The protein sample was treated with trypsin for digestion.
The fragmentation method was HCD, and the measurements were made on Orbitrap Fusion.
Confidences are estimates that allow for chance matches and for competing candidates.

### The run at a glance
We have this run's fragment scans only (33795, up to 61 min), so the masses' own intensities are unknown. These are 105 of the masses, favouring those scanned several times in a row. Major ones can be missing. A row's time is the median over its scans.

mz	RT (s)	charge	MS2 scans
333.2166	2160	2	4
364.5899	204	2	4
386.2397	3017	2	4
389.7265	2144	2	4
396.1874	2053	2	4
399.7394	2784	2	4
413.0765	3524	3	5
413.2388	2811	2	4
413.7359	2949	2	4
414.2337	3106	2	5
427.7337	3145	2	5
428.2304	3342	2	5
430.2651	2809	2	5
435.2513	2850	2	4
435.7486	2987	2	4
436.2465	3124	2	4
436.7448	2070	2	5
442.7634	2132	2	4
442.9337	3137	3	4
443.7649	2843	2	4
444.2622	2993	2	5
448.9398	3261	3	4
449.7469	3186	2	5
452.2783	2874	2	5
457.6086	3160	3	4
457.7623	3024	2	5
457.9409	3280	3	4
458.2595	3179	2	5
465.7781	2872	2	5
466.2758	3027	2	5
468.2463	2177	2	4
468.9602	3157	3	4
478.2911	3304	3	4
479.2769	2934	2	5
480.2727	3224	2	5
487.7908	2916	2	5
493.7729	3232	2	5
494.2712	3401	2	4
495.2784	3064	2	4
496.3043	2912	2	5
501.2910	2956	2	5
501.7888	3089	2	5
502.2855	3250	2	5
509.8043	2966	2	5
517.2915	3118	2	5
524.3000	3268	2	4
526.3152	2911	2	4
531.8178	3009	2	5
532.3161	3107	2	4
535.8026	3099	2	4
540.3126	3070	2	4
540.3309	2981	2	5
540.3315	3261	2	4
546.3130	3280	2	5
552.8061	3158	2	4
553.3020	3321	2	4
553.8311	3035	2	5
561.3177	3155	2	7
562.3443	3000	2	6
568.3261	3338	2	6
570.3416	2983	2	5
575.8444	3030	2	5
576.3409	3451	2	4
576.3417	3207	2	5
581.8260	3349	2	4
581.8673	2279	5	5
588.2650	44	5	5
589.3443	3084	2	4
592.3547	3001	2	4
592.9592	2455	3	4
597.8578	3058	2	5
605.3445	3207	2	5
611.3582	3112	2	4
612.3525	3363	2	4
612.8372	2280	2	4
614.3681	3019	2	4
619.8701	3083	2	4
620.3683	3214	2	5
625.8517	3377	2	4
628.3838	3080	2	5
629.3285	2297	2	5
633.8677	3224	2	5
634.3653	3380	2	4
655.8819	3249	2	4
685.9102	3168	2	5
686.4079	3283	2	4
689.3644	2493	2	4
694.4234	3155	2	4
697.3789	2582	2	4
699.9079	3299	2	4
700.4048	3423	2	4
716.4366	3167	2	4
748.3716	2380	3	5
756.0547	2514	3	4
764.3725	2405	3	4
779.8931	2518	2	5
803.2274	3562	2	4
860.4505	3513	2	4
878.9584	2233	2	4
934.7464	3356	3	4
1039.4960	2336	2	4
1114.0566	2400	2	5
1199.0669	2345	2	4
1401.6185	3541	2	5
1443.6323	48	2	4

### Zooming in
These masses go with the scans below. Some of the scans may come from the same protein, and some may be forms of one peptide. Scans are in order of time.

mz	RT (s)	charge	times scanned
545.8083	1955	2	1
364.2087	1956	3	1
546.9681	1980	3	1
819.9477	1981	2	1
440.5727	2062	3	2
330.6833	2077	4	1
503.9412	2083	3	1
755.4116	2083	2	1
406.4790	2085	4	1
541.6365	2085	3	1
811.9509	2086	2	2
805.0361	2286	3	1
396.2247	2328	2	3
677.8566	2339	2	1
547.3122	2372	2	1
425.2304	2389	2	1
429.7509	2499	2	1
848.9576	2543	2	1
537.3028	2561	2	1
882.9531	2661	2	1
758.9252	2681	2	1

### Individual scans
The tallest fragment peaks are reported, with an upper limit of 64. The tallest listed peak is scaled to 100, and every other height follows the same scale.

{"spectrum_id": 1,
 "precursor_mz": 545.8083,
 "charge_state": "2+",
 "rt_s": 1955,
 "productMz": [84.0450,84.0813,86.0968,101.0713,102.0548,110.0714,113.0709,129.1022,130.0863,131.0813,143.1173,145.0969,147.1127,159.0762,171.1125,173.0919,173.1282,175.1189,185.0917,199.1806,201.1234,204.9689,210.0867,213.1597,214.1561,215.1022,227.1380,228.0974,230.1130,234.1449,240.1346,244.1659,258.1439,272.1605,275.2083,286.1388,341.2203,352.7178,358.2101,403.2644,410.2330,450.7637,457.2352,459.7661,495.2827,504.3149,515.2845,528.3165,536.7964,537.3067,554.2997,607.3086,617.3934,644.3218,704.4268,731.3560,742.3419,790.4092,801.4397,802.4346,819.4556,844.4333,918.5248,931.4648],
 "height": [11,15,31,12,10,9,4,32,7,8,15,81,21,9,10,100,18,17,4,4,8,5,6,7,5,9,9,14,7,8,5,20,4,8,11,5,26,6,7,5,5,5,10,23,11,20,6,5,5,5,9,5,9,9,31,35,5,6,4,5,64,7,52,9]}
Plausible peptides: {"TAVDSITQKK": "almost certain"}
Ions assigned: imm Q-17 (84.0450) | imm K-17 (84.0813) | imm L/I (86.0968) | imm Q (101.0713) | y1-18 (129.1022) | y1-17 (130.0863) | int AV-28 (143.1173) | a2 (145.0969) | y1 (147.1127) | int AV (171.1125) | b2 (173.0919) | int SI-28 (173.1282) | int SI (201.1234) | int VD (215.1022) | int TQ (230.1130) | a3 (244.1659) | b3 (272.1605) | y2 (275.2083) | int AVD (286.1388) | y6^2 (352.7178) | int TQK (358.2101) | y3 (403.2644) | y7^2 (410.2330) | y8-18^2 (450.7637) | y8^2 (459.7661) | y9^2 (495.2827) | y4 (504.3149) | p-18^2 (536.7964) | y5 (617.3934) | y6 (704.4268) | y7-18 (801.4397) | y7-17 (802.4346) | y7 (819.4556) | y8 (918.5248)

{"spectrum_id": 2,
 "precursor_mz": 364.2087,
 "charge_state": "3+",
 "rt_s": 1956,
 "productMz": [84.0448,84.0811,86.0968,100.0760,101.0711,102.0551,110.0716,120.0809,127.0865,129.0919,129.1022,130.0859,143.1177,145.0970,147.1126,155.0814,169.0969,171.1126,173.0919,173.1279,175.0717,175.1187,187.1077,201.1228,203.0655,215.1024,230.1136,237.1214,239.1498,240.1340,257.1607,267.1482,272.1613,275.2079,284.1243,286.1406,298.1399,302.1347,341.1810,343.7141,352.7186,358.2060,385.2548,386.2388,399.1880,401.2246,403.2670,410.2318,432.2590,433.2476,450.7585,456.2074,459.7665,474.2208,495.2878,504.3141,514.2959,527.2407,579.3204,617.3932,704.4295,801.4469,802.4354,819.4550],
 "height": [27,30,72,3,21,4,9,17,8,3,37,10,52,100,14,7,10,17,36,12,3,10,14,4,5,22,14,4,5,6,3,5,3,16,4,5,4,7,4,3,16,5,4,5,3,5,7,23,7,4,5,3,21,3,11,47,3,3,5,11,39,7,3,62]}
The same neutral mass as scan 1, at another charge and at about the same time. Shared peaks include scan 1's y4, y5, y6, y6^2, y7, y7^2, y8^2 and y9^2.
Plausible peptides: {"TAVDSITQKK": "almost certain"}
Ions assigned: imm Q-17 (84.0448) | imm K-17 (84.0811) | imm L/I (86.0968) | imm Q (101.0711) | y1-18 (129.1022) | y1-17 (130.0859) | int AV-28 (143.1177) | a2 (145.0970) | y1 (147.1126) | b2-18 (155.0814) | int AV (171.1126) | b2 (173.0919) | int SI-28 (173.1279) | int DS-28 (175.0717) | int VD-28 (187.1077) | int SI (201.1228) | int DS (203.0655) | int VD (215.1024) | int TQ (230.1136) | int QK (257.1607) | b3 (272.1613) | y2 (275.2079) | int VDS-18 (284.1243) | int AVD (286.1406) | int VDS (302.1347) | y6-18^2 (343.7141) | y6^2 (352.7186) | p-18^3 (358.2060) | y3-18 (385.2548) | y3-17 (386.2388) | y7-18^2 (401.2246) | y3 (403.2670) | y7^2 (410.2318) | y8-18^2 (450.7585) | b5-18 (456.2074) | y8^2 (459.7665) | b5 (474.2208) | y9^2 (495.2878) | y4 (504.3141) | y5 (617.3932) | y6 (704.4295) | y7-18 (801.4469) | y7-17 (802.4354) | y7 (819.4550)

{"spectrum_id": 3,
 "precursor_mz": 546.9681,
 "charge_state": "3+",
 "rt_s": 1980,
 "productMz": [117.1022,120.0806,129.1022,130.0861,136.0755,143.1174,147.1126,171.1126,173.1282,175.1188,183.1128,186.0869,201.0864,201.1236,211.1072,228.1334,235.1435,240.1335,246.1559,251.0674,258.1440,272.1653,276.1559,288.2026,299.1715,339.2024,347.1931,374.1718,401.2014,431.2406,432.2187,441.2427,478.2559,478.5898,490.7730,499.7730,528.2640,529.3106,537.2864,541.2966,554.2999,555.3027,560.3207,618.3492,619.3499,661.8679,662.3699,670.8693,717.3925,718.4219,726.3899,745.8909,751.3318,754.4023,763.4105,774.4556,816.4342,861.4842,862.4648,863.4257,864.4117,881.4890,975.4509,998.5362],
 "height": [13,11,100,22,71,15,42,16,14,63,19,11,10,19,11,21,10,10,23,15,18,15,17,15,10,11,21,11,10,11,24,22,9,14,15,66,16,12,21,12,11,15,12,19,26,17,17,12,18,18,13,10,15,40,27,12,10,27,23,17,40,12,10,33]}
Plausible peptides: none found

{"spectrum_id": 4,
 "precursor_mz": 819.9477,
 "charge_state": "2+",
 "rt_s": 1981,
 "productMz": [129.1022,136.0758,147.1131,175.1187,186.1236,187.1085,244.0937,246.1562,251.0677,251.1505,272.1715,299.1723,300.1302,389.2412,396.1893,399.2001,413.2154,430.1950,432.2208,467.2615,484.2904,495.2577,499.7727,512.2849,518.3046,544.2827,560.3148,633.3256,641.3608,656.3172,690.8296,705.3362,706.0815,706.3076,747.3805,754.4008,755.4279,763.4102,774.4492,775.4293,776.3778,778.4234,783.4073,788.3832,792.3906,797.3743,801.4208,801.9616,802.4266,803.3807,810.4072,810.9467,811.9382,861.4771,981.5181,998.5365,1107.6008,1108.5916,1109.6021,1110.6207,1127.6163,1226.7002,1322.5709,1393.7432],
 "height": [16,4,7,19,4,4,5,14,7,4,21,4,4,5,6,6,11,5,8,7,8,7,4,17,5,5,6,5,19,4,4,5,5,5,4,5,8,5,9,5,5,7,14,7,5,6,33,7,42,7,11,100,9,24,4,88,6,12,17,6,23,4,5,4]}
Plausible peptides: unidentified

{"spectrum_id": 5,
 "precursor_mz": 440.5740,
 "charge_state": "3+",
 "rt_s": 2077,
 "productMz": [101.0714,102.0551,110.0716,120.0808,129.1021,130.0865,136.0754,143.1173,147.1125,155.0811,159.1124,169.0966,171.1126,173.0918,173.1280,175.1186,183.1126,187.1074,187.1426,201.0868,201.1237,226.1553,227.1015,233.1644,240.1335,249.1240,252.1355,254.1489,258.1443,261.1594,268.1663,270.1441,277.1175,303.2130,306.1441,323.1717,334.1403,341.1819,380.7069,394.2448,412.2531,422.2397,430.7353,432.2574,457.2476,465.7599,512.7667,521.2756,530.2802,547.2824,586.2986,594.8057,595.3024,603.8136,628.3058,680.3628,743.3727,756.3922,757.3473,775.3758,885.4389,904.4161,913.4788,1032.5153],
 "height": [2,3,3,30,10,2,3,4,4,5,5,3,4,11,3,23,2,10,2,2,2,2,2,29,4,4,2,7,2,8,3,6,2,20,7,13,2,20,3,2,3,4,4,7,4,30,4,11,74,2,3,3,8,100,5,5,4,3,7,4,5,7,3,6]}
Plausible peptides: {"IFEGLGRDEKR": "almost certain"}
Ions assigned: imm E (102.0551) | imm F (120.0808) | int GL-28 (143.1173) | int GL (171.1126) | y1 (175.1186) | a2 (233.1644) | int EK-18 (240.1335) | int FE-28 (249.1240) | int EK (258.1443) | b2 (261.1594) | int FE (277.1175) | y2 (303.2130) | int FEG (334.1403) | y6^2 (380.7069) | y3 (432.2574) | y8-17^2 (457.2476) | y8^2 (465.7599) | y9-18^2 (521.2756) | y9^2 (530.2802) | y4 (547.2824) | y10-18^2 (594.8057) | y10-17^2 (595.3024) | y10^2 (603.8136) | y6-17 (743.3727) | y8-17 (913.4788)

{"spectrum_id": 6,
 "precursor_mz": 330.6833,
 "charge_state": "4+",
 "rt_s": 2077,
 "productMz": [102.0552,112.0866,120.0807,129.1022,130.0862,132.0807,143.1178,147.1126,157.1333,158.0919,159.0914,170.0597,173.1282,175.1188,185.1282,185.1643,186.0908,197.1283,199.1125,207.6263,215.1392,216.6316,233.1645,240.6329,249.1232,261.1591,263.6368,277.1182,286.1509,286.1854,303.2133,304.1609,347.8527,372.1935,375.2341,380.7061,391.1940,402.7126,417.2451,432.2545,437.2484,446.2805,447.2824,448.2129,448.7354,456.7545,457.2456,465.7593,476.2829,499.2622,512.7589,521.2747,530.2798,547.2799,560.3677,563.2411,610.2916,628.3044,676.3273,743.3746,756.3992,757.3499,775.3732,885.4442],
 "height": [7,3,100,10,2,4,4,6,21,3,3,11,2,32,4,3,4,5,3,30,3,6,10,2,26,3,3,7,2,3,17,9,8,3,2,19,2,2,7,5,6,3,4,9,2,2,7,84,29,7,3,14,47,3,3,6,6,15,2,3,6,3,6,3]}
The same neutral mass as scan 5, in a different charge state and at about the same time. Shared peaks include that scan's b2, y1, y2, y3, y4, y6^2, y8^2 and y9^2.
Plausible peptides: {"IFEGLGRDEKR": "almost certain"}
Ions assigned: imm E (102.0552) | imm R-17 (112.0866) | imm F (120.0807) | y1-17 (158.0919) | y1 (175.1188) | y3-18^2 (207.6263) | y3^2 (216.6316) | a2 (233.1645) | int FE-28 (249.1232) | b2 (261.1591) | int FE (277.1182) | y2-17 (286.1854) | y2 (303.2133) | b3-18 (372.1935) | y6^2 (380.7061) | y3 (432.2545) | y7^2 (437.2484) | y8-18^2 (456.7545) | y8-17^2 (457.2456) | y8^2 (465.7593) | y9-18^2 (521.2747) | y9^2 (530.2798) | y4 (547.2799) | y6-17 (743.3746) | b7-17 (756.3992)
Further peaks fit a co-eluting peptide: WKIDGSER/3 at m/z 330.84, with y2 (304.1609) | y3 (391.1940) | y4 (448.2129) | y5 (563.2411) | y6 (676.3273)

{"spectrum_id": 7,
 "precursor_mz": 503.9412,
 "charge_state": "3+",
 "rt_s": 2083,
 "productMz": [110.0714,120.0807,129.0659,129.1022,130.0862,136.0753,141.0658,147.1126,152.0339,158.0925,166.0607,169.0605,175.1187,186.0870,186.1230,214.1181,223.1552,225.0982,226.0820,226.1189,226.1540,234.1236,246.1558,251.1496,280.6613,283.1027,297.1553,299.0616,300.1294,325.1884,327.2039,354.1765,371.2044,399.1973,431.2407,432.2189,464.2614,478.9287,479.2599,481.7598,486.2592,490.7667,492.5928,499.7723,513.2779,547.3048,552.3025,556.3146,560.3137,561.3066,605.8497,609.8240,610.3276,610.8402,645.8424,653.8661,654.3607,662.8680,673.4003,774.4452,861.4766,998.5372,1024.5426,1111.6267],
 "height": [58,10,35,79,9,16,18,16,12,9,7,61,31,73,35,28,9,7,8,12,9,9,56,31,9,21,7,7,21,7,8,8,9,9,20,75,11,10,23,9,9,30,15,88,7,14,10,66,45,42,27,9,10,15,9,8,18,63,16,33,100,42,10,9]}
Plausible peptides: {"GQNVLHSTLKGEAR": "almost certain"}
Ions assigned: imm H (110.0714) | a2 (158.0925) | b2-17 (169.0605) | y1 (175.1187) | b2 (186.0870) | int KG (186.1230) | int NV (214.1181) | int LH-28 (223.1552) | int HS (225.0982) | y2 (246.1558) | int LH (251.1496) | y5^2 (280.6613) | b3-17 (283.1027) | b3 (300.1294) | int NVL (327.2039) | a4 (371.2044) | b4 (399.1973) | y8^2 (431.2407) | y4 (432.2189) | int NVLH (464.2614) | y9-18^2 (490.7667) | y9^2 (499.7723) | y10-18^2 (547.3048) | y10^2 (556.3146) | y5 (560.3137) | y11^2 (605.8497) | y12-18^2 (653.8661) | y12-17^2 (654.3607) | y12^2 (662.8680) | y6 (673.4003) | y7 (774.4452) | y8 (861.4766) | y9 (998.5372) | y10 (1111.6267)

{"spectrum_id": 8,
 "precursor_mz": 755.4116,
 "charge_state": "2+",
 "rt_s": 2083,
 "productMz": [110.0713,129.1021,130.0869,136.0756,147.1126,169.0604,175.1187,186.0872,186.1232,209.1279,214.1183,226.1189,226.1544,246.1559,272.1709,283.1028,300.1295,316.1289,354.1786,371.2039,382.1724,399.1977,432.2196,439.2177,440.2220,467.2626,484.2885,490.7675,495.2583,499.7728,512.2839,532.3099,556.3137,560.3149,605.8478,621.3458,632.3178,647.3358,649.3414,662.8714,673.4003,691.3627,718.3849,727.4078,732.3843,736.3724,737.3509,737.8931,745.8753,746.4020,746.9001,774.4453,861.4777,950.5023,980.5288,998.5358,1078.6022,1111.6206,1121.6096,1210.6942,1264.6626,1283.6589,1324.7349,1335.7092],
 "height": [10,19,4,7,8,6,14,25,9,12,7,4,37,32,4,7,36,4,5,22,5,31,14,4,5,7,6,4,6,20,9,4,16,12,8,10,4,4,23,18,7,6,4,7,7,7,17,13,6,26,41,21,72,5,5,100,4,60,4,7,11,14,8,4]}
Same neutral mass as scan 7, in a different charge state and at about the same time. Shared peaks include scan 7's y7, y8, y9, y9^2, y10, y10^2, y11^2 and y12^2.
Plausible peptides: {"GQNVLHSTLKGEAR": "almost certain"}
Ions assigned: imm H (110.0713) | b2-17 (169.0604) | y1 (175.1187) | b2 (186.0872) | int KG (186.1232) | int NV (214.1183) | y2 (246.1559) | b3-17 (283.1028) | b3 (300.1295) | a4 (371.2039) | b4-17 (382.1724) | b4 (399.1977) | y4 (432.2196) | a5 (484.2885) | y9-18^2 (490.7675) | b5-17 (495.2583) | y9^2 (499.7728) | b5 (512.2839) | y10^2 (556.3137) | y5 (560.3149) | y11^2 (605.8478) | a6 (621.3458) | b6-17 (632.3178) | b6 (649.3414) | y12^2 (662.8714) | y6 (673.4003) | y13-17^2 (718.3849) | b7 (736.3724) | p-18^2 (746.4020) | p-17^2 (746.9001) | y7 (774.4453) | y8 (861.4777) | b9 (950.5023) | y9-18 (980.5288) | y9 (998.5358) | b10 (1078.6022) | y10 (1111.6206) | y11 (1210.6942) | b12 (1264.6626) | y12 (1324.7349) | b13 (1335.7092)

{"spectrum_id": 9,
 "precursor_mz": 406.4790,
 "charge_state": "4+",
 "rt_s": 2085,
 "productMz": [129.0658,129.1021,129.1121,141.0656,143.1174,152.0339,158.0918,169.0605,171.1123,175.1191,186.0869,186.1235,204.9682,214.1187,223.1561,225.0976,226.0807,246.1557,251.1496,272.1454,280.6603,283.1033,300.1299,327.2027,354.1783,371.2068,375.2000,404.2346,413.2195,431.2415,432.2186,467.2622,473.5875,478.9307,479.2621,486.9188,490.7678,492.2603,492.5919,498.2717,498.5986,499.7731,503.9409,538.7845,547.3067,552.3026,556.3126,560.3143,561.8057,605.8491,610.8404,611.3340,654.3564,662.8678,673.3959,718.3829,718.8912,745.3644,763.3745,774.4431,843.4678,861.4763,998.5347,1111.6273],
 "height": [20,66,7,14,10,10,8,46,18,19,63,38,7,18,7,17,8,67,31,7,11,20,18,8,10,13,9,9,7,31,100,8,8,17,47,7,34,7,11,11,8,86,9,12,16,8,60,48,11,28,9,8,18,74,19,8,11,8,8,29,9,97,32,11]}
Against scan 8, the neutral mass is about 113.08 Da heavier. The peaks in common include that scan's y7, y8, y9, y9^2, y10, y10^2, y11^2 and y12^2.
Plausible peptides: {"LGQNVLHSTLKGEAR": "almost certain"}
Ions assigned: imm R (129.1121) | a2 (143.1174) | y1-17 (158.0918) | b2 (171.1123) | y1 (175.1191) | int GQ (186.0869) | int KG (186.1235) | int NV (214.1187) | int LH-28 (223.1561) | int HS (225.0976) | y2 (246.1557) | int LH (251.1496) | y5-17^2 (272.1454) | y5^2 (280.6603) | int GQN (300.1299) | int NVL (327.2027) | y10^3 (371.2068) | y3 (375.2000) | y11^3 (404.2346) | y8^2 (431.2415) | y4 (432.2186) | y9-18^2 (490.7678) | y9^2 (499.7731) | y14^3 (503.9409) | y10-18^2 (547.3067) | y10^2 (556.3126) | y5 (560.3143) | y11^2 (605.8491) | y12-17^2 (654.3564) | y12^2 (662.8678) | y6 (673.3959) | y13-17^2 (718.3829) | y13-17^2 13C (718.8912) | y7 (774.4431) | y8-18 (843.4678) | y8 (861.4763) | y9 (998.5347) | y10 (1111.6273)

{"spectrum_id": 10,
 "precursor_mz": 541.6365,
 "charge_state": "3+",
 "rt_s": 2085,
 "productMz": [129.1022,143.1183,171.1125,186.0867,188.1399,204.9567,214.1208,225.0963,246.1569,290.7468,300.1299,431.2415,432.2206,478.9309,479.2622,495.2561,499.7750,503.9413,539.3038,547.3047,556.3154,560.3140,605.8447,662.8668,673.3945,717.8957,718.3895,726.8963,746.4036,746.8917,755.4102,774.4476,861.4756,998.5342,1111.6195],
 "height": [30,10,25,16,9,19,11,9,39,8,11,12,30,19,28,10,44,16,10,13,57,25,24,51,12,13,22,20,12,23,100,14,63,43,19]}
Same neutral mass as scan 9, at another charge and at about the same time. Shared peaks include scan 9's y8^2, y9, y9^2, y10, y10^2, y11^2, y12^2 and y14^3.
Plausible peptides: {"LGQNVLHSTLKGEAR": "almost certain"}
Ions assigned: a2 (143.1183) | b2 (171.1125) | int GQ (186.0867) | int HS (225.0963) | y2 (246.1569) | int GQN (300.1299) | y8^2 (431.2415) | y4 (432.2206) | b5-17 (495.2561) | y9^2 (499.7750) | y14^3 (503.9413) | y10-18^2 (547.3047) | y10^2 (556.3154) | y5 (560.3140) | y11^2 (605.8447) | y12^2 (662.8668) | y6 (673.3945) | y13-18^2 (717.8957) | y13-17^2 (718.3895) | y13^2 (726.8963) | y14-18^2 (746.4036) | y14-17^2 (746.8917) | y14^2 (755.4102) | y7 (774.4476) | y8 (861.4756) | y9 (998.5342) | y10 (1111.6195)

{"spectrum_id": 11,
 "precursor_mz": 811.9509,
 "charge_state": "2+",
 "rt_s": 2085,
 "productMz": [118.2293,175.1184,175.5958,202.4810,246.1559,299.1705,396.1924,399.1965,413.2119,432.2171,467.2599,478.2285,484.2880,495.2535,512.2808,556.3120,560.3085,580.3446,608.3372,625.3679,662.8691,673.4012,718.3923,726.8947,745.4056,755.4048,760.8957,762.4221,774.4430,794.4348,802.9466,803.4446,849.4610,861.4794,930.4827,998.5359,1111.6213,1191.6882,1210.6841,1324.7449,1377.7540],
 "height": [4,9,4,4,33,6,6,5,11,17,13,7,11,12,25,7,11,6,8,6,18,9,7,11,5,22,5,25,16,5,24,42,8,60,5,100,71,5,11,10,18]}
The same neutral mass as scan 9, at another charge and at about the same time. Shared peaks include that scan's y5, y6, y7, y8, y9, y10, y10^2 and y12^2.
Plausible peptides: {"LGQNVLHSTLKGEAR": "almost certain"}
Ions assigned: y1 (175.1184) | y2 (246.1559) | b3 (299.1705) | b4-17 (396.1924) | int GQNV (399.1965) | b4 (413.2119) | y4 (432.2171) | a5 (484.2880) | b5-17 (495.2535) | b5 (512.2808) | y10^2 (556.3120) | y5 (560.3085) | b6-17 (608.3372) | b6 (625.3679) | y12^2 (662.8691) | y6 (673.4012) | y13-17^2 (718.3923) | y13^2 (726.8947) | b7-17 (745.4056) | y14^2 (755.4048) | b7 (762.4221) | y7 (774.4430) | p-18^2 (802.9466) | p-17^2 (803.4446) | b8 (849.4610) | y8 (861.4794) | y9 (998.5359) | y10 (1111.6213) | b11 (1191.6882) | y11 (1210.6841) | y12 (1324.7449) | b13 (1377.7540)

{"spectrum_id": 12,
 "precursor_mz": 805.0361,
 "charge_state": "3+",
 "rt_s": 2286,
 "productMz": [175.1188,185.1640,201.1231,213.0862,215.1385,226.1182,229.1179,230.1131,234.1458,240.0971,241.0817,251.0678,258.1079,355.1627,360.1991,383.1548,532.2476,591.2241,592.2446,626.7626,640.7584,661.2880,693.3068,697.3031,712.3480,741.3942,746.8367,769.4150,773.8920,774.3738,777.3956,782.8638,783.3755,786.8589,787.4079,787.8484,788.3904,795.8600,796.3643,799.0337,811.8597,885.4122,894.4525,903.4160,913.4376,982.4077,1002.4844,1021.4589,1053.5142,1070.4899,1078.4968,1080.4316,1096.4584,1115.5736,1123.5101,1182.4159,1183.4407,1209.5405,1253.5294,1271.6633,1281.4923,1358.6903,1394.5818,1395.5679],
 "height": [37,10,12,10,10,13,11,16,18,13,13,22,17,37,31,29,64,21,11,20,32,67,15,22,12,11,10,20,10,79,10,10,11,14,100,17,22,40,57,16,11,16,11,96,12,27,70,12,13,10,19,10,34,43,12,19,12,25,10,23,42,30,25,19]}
Plausible peptides: {"QENSENESHSGVLVELEGDNAR": "almost certain"}
Ions assigned: y1 (175.1188) | int VE-28 (201.1231) | int VE (229.1179) | a2 (230.1131) | b2-18 (240.0971) | b2-17 (241.0817) | b2 (258.1079) | y3 (360.1991) | y5 (532.2476) | b11-18^2 (591.2241) | b12-18^2 (640.7584) | y6 (661.2880) | b13-18^2 (697.3031) | b14-18^2 (746.8367) | y7 (774.3738) | y15-17^2 (783.3755) | p-18^3 (799.0337) | y8-18 (885.4122) | y8 (903.4160) | y17^2 (913.4376) | y9 (1002.4844) | y20^2 (1078.4968) | y10 (1115.5736) | y12 (1271.6633) | b12-17 (1281.4923) | y13 (1358.6903) | b13-17 (1394.5818)

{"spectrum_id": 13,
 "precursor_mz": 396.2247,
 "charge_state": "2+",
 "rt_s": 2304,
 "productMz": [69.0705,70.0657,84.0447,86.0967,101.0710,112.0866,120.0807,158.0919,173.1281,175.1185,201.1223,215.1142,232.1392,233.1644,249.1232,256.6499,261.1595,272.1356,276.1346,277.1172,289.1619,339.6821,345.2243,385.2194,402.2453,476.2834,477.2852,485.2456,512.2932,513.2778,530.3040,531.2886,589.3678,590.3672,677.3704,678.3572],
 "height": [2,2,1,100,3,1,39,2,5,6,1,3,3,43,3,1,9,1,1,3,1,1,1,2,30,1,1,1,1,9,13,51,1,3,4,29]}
Compared with scan 5, the neutral mass is about 528.27 Da lighter. The peaks in common include scan 5's b2 and y1. Moved by the same mass, divided by the ion's charge: scan 5's y10^2 to 339.6821 (y6^2 here).
Plausible peptides: {"IFEGLGR": "almost certain"}
Ions assigned: imm E-18 (84.0447) | imm L/I (86.0967) | imm R-17 (112.0866) | imm F (120.0807) | y1-17 (158.0919) | y1 (175.1185) | y2-17 (215.1142) | y2 (232.1392) | a2 (233.1644) | int FE-28 (249.1232) | b2 (261.1595) | int FE (277.1172) | y6^2 (339.6821) | y3 (345.2243) | y4-17 (385.2194) | y4 (402.2453) | y5-18 (513.2778) | y5 (531.2886) | y6 (678.3572)

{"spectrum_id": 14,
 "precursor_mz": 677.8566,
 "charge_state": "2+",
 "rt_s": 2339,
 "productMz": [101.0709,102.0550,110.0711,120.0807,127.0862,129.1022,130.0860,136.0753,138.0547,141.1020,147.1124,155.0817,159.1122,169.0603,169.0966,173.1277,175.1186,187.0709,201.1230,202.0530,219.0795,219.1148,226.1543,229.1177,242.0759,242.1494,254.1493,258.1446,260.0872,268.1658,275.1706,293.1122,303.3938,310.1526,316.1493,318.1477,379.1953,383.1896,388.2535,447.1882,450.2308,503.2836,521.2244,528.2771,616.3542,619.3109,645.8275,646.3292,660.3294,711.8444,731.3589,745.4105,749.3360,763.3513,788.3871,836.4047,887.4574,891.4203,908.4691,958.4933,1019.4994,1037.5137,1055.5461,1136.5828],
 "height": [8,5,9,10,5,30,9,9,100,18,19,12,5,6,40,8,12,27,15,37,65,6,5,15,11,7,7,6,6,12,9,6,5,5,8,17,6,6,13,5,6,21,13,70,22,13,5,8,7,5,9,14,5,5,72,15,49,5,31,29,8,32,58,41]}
Plausible peptides: {"EGLPAVGDEQLAR": "almost certain"}
Ions assigned: imm Q (101.0709) | a1 (102.0550) | b2-18 (169.0603) | y1 (175.1186) | b2 (187.0709) | int GLP (268.1658) | b4-18 (379.1953) | b5-18 (450.2308) | y10^2 (528.2771) | y7 (788.3871) | y8 (887.4574) | y9 (958.4933) | y10 (1055.5461)

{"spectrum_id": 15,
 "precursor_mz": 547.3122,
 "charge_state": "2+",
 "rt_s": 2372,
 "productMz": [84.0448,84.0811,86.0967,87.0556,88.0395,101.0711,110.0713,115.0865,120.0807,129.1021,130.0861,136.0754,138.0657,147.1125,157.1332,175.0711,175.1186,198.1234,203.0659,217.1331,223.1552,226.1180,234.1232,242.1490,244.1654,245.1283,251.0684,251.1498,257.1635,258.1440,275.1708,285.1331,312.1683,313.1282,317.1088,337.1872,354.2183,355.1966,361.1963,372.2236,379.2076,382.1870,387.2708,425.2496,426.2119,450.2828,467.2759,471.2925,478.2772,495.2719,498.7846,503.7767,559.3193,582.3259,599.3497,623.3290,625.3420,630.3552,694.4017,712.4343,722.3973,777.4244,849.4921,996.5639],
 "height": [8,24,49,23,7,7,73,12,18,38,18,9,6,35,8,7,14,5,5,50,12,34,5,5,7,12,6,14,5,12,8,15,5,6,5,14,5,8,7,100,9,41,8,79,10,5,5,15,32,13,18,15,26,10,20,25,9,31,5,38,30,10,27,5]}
Plausible peptides: {"PFHIQVPQK": "almost certain"}
Ions assigned: imm Q-17 (84.0448) | imm K-17 (84.0811) | imm L/I (86.0967) | imm Q (101.0711) | imm H (110.0713) | imm F (120.0807) | y1-18 (129.1021) | y1-17 (130.0861) | y1 (147.1125) | int PQ-28 (198.1234) | a2 (217.1331) | int HI-28 (223.1552) | int PQ (226.1180) | int IQ (242.1490) | b2 (245.1283) | int HI (251.1498) | y2-17 (258.1440) | y2 (275.1708) | int FH (285.1331) | b5^2 (312.1683) | y3-17 (355.1966) | y3 (372.2236) | int HIQ (379.2076) | b3 (382.1870) | y7^2 (425.2496) | a4 (467.2759) | y4 (471.2925) | int HIQV (478.2772) | b4 (495.2719) | y8^2 (498.7846) | y5-17 (582.3259) | y5 (599.3497) | b5 (623.3290) | a6 (694.4017) | y6 (712.4343) | b6 (722.3973) | y7 (849.4921) | y8 (996.5639)

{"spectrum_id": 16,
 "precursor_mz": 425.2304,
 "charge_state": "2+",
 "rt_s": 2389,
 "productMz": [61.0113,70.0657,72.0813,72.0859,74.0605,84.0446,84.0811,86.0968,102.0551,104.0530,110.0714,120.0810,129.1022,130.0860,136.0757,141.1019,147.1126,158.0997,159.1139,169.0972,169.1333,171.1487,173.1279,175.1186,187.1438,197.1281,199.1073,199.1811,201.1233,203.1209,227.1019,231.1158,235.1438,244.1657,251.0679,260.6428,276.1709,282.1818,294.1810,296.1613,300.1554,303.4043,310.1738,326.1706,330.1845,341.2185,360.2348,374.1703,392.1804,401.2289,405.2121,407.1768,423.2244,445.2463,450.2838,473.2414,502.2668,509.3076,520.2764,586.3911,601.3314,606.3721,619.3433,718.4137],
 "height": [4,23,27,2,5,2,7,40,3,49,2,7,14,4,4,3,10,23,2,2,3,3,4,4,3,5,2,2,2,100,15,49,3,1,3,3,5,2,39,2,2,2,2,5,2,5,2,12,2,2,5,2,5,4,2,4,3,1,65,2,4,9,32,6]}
Plausible peptides: {"MVVPEFK": "almost certain"}
Ions assigned: imm P (70.0657) | imm V (72.0813) | imm E-18 (84.0446) | imm K-17 (84.0811) | imm E (102.0551) | imm M (104.0530) | imm F (120.0810) | y1-18 (129.1022) | y1-17 (130.0860) | y1 (147.1126) | int VP-28 (169.1333) | int VP (197.1281) | int PE-28 (199.1073) | a2 (203.1209) | int PE (227.1019) | b2 (231.1158) | y4^2 (260.6428) | y2-18 (276.1709) | y2 (294.1810) | y5^2 (310.1738) | int VPE (326.1706) | b3 (330.1845) | int PEF (374.1703) | y3-18 (405.2121) | y3 (423.2244) | int VPEF (473.2414) | y4-18 (502.2668) | y4 (520.2764) | y5-18 (601.3314) | y5 (619.3433) | y6 (718.4137)

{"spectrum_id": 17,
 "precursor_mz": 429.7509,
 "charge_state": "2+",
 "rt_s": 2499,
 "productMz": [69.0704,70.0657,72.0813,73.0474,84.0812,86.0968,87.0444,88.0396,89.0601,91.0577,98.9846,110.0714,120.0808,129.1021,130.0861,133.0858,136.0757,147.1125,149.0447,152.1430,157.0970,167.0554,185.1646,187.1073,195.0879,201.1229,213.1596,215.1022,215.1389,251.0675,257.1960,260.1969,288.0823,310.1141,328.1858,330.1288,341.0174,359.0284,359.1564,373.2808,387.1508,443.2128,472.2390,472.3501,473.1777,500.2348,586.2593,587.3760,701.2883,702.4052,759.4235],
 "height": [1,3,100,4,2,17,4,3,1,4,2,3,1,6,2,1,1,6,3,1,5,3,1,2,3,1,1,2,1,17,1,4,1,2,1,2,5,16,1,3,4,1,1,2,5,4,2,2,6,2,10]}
Plausible peptides: {"VGDDVLLK": "almost certain"}
Ions assigned: imm V (72.0813) | imm K-17 (84.0812) | imm L/I (86.0968) | imm D (88.0396) | a2 (129.1021) | y1-17 (130.0861) | y1 (147.1125) | b2 (157.0970) | int VL-28 (185.1646) | int DV-28 (187.1073) | int VL (213.1596) | int DV (215.1022) | y2 (260.1969) | int GDD (288.0823) | int DVL (328.1858) | int DDV (330.1288) | a4 (359.1564) | y3 (373.2808) | b4 (387.1508) | int DDVL (443.2128) | y4 (472.3501) | y5 (587.3760) | y6 (702.4052) | y7 (759.4235)

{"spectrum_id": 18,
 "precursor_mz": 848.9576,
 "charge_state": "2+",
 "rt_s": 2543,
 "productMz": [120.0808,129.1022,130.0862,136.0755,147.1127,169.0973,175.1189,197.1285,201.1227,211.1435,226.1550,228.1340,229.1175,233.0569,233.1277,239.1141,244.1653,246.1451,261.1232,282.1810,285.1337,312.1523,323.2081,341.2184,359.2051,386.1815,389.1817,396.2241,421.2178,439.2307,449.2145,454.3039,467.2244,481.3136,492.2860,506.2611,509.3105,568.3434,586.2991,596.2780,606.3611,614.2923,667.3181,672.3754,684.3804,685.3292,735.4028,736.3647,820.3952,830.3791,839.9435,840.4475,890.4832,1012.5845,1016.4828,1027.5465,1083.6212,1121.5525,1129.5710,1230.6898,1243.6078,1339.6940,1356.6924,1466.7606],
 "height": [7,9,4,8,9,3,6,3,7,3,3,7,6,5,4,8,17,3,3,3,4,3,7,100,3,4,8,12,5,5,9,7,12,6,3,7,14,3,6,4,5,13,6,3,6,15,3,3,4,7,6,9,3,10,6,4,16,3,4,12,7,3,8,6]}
Plausible peptides: {"EVTHFAYPALNLPPK": "almost certain"}
Ions assigned: imm F (120.0808) | y1-18 (129.1022) | y1-17 (130.0862) | imm Y (136.0755) | y1 (147.1127) | int PA (169.0973) | a2 (201.1227) | int LP (211.1435) | y2-18 (226.1550) | int LN (228.1340) | b2 (229.1175) | int YP-28 (233.1277) | int TH (239.1141) | y2 (244.1653) | int YP (261.1232) | int PAL (282.1810) | int HF (285.1337) | b3-18 (312.1523) | y3-18 (323.2081) | y3 (341.2184) | int THF (386.1815) | int PALN (396.2241) | a4 (439.2307) | b4-18 (449.2145) | y4 (454.3039) | b4 (467.2244) | int PALNL (509.3105) | y5 (568.3434) | a5 (586.2991) | b5-18 (596.2780) | int PALNLP (606.3611) | b5 (614.2923) | b6-18 (667.3181) | y12^2 (684.3804) | b6 (685.3292) | b7-18 (830.3791) | p-18^2 (839.9435) | p-17^2 (840.4475) | y9 (1012.5845) | b9 (1016.4828) | y10 (1083.6212) | b10 (1129.5710) | y11 (1230.6898) | b11 (1243.6078) | b12 (1356.6924)

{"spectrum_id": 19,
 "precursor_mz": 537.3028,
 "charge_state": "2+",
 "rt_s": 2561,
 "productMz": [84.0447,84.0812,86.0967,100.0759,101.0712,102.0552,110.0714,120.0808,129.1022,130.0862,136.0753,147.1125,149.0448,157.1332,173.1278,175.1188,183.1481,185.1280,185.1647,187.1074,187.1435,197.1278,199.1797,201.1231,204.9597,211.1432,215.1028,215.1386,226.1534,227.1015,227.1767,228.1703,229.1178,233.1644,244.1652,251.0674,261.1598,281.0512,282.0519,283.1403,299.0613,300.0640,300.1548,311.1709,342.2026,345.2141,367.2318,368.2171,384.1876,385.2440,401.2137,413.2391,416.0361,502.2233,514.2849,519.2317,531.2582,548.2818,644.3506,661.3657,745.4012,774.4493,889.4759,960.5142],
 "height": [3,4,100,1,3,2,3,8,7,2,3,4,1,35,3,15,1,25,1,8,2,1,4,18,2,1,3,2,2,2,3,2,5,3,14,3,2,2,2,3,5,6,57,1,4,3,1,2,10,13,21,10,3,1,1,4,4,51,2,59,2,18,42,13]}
Plausible peptides: {"LADIIFPER": "almost certain"}
Ions assigned: imm E-18 (84.0447) | imm L/I (86.0967) | imm E (102.0552) | imm F (120.0808) | a2 (157.1332) | y1 (175.1188) | b2 (185.1280) | int II-28 (199.1797) | int DI-28 (201.1231) | int PE (227.1015) | int II (227.1767) | int DI (229.1178) | int IF-28 (233.1644) | int IF (261.1598) | b3 (300.1548) | int DII (342.2026) | y3-17 (384.1876) | a4 (385.2440) | y3 (401.2137) | b4 (413.2391) | y4-17 (531.2582) | y4 (548.2818) | y5 (661.3657) | y6 (774.4493) | y7 (889.4759) | y8 (960.5142)

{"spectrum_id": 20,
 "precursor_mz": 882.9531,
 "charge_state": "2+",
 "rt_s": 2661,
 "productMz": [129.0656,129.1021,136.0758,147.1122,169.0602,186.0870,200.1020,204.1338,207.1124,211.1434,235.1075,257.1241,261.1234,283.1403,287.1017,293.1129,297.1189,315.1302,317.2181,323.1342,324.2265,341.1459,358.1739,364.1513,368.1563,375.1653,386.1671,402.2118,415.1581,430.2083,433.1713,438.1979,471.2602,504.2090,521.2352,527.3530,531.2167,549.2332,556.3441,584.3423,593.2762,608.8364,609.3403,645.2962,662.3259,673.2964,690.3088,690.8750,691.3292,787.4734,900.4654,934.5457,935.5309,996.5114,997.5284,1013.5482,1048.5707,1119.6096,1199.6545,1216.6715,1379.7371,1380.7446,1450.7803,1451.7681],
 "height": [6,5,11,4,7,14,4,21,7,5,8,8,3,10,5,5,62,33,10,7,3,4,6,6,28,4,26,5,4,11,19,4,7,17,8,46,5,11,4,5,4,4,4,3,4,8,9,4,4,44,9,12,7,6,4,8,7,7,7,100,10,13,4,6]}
Plausible peptides: {"EGQAYPANFPYPLIGK": "almost certain"}
Ions assigned: y1-18 (129.1021) | imm Y (136.0758) | y1 (147.1122) | b2-18 (169.0602) | int GQ (186.0870) | int QA (200.1020) | y2 (204.1338) | int AY-28 (207.1124) | int PL (211.1434) | int AY (235.1075) | int GQA (257.1241) | int YP (261.1234) | int PAN (283.1403) | b3-18 (297.1189) | b3 (315.1302) | y3 (317.2181) | int PLI (324.2265) | a4 (358.1739) | b4-18 (368.1563) | b4 (386.1671) | int PANF (430.2083) | int PYPL (471.2602) | a5 (521.2352) | y5 (527.3530) | b5-18 (531.2167) | b5 (549.2332) | int PYPLI (584.3423) | y11^2 (608.8364) | y11^2 13C (609.3403) | y7 (787.4734) | y8 (934.5457) | y9 (1048.5707) | y10 (1119.6096) | y11-17 (1199.6545) | y11 (1216.6715) | y12 (1379.7371) | y12 13C (1380.7446) | y13 (1450.7803)

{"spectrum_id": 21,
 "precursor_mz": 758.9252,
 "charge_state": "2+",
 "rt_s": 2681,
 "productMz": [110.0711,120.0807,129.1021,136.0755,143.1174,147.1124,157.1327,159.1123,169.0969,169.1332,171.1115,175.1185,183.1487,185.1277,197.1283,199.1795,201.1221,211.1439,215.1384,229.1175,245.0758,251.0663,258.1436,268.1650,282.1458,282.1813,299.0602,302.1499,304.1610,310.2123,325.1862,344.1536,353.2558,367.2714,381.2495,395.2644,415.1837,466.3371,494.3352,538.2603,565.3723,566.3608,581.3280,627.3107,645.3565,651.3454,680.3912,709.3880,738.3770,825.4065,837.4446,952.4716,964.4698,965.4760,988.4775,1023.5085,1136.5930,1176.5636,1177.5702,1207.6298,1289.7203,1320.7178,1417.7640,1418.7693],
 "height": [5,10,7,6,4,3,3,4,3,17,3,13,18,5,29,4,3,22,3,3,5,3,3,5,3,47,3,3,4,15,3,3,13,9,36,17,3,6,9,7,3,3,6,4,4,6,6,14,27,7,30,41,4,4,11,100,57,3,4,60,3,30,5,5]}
Plausible peptides: {"VPLAIADVSLAYER": "almost certain"}
Ions assigned: imm Y (136.0755) | int LA-28 (157.1327) | a2 (169.1332) | y1 (175.1185) | int PL-28 (183.1487) | int LA (185.1277) | b2 (197.1283) | int SL (201.1221) | int PL (211.1439) | int PLA (282.1813) | y2 (304.1610) | b3 (310.2123) | a4 (353.2558) | b4 (381.2495) | int PLAI (395.2644) | a5 (466.3371) | b5 (494.3352) | y4 (538.2603) | b6 (565.3723) | int PLAIAD (581.3280) | y5 (651.3454) | b7 (680.3912) | y13^2 (709.3880) | y6 (738.3770) | y7 (837.4446) | y8 (952.4716) | y9 (1023.5085) | y10 (1136.5930) | y11 (1207.6298) | y12 (1320.7178) | y13 (1417.7640) | y13 13C (1418.7693)

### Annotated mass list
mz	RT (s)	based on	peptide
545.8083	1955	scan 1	TAVDSITQKK
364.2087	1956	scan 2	TAVDSITQKK
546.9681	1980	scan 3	no label
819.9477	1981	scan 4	no label
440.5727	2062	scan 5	IFEGLGRDEKR
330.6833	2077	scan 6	IFEGLGRDEKR
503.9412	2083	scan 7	GQNVLHSTLKGEAR
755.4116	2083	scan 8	GQNVLHSTLKGEAR
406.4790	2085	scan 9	LGQNVLHSTLKGEAR
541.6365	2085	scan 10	LGQNVLHSTLKGEAR
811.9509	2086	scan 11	LGQNVLHSTLKGEAR
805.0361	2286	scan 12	QENSENESHSGVLVELEGDNAR
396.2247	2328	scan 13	IFEGLGR
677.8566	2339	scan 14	EGLPAVGDEQLAR
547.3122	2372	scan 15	PFHIQVPQK
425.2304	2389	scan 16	MVVPEFK
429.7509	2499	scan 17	VGDDVLLK
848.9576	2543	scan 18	EVTHFAYPALNLPPK
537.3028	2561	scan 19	LADIIFPER
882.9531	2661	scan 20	EGQAYPANFPYPLIGK
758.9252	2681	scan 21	VPLAIADVSLAYER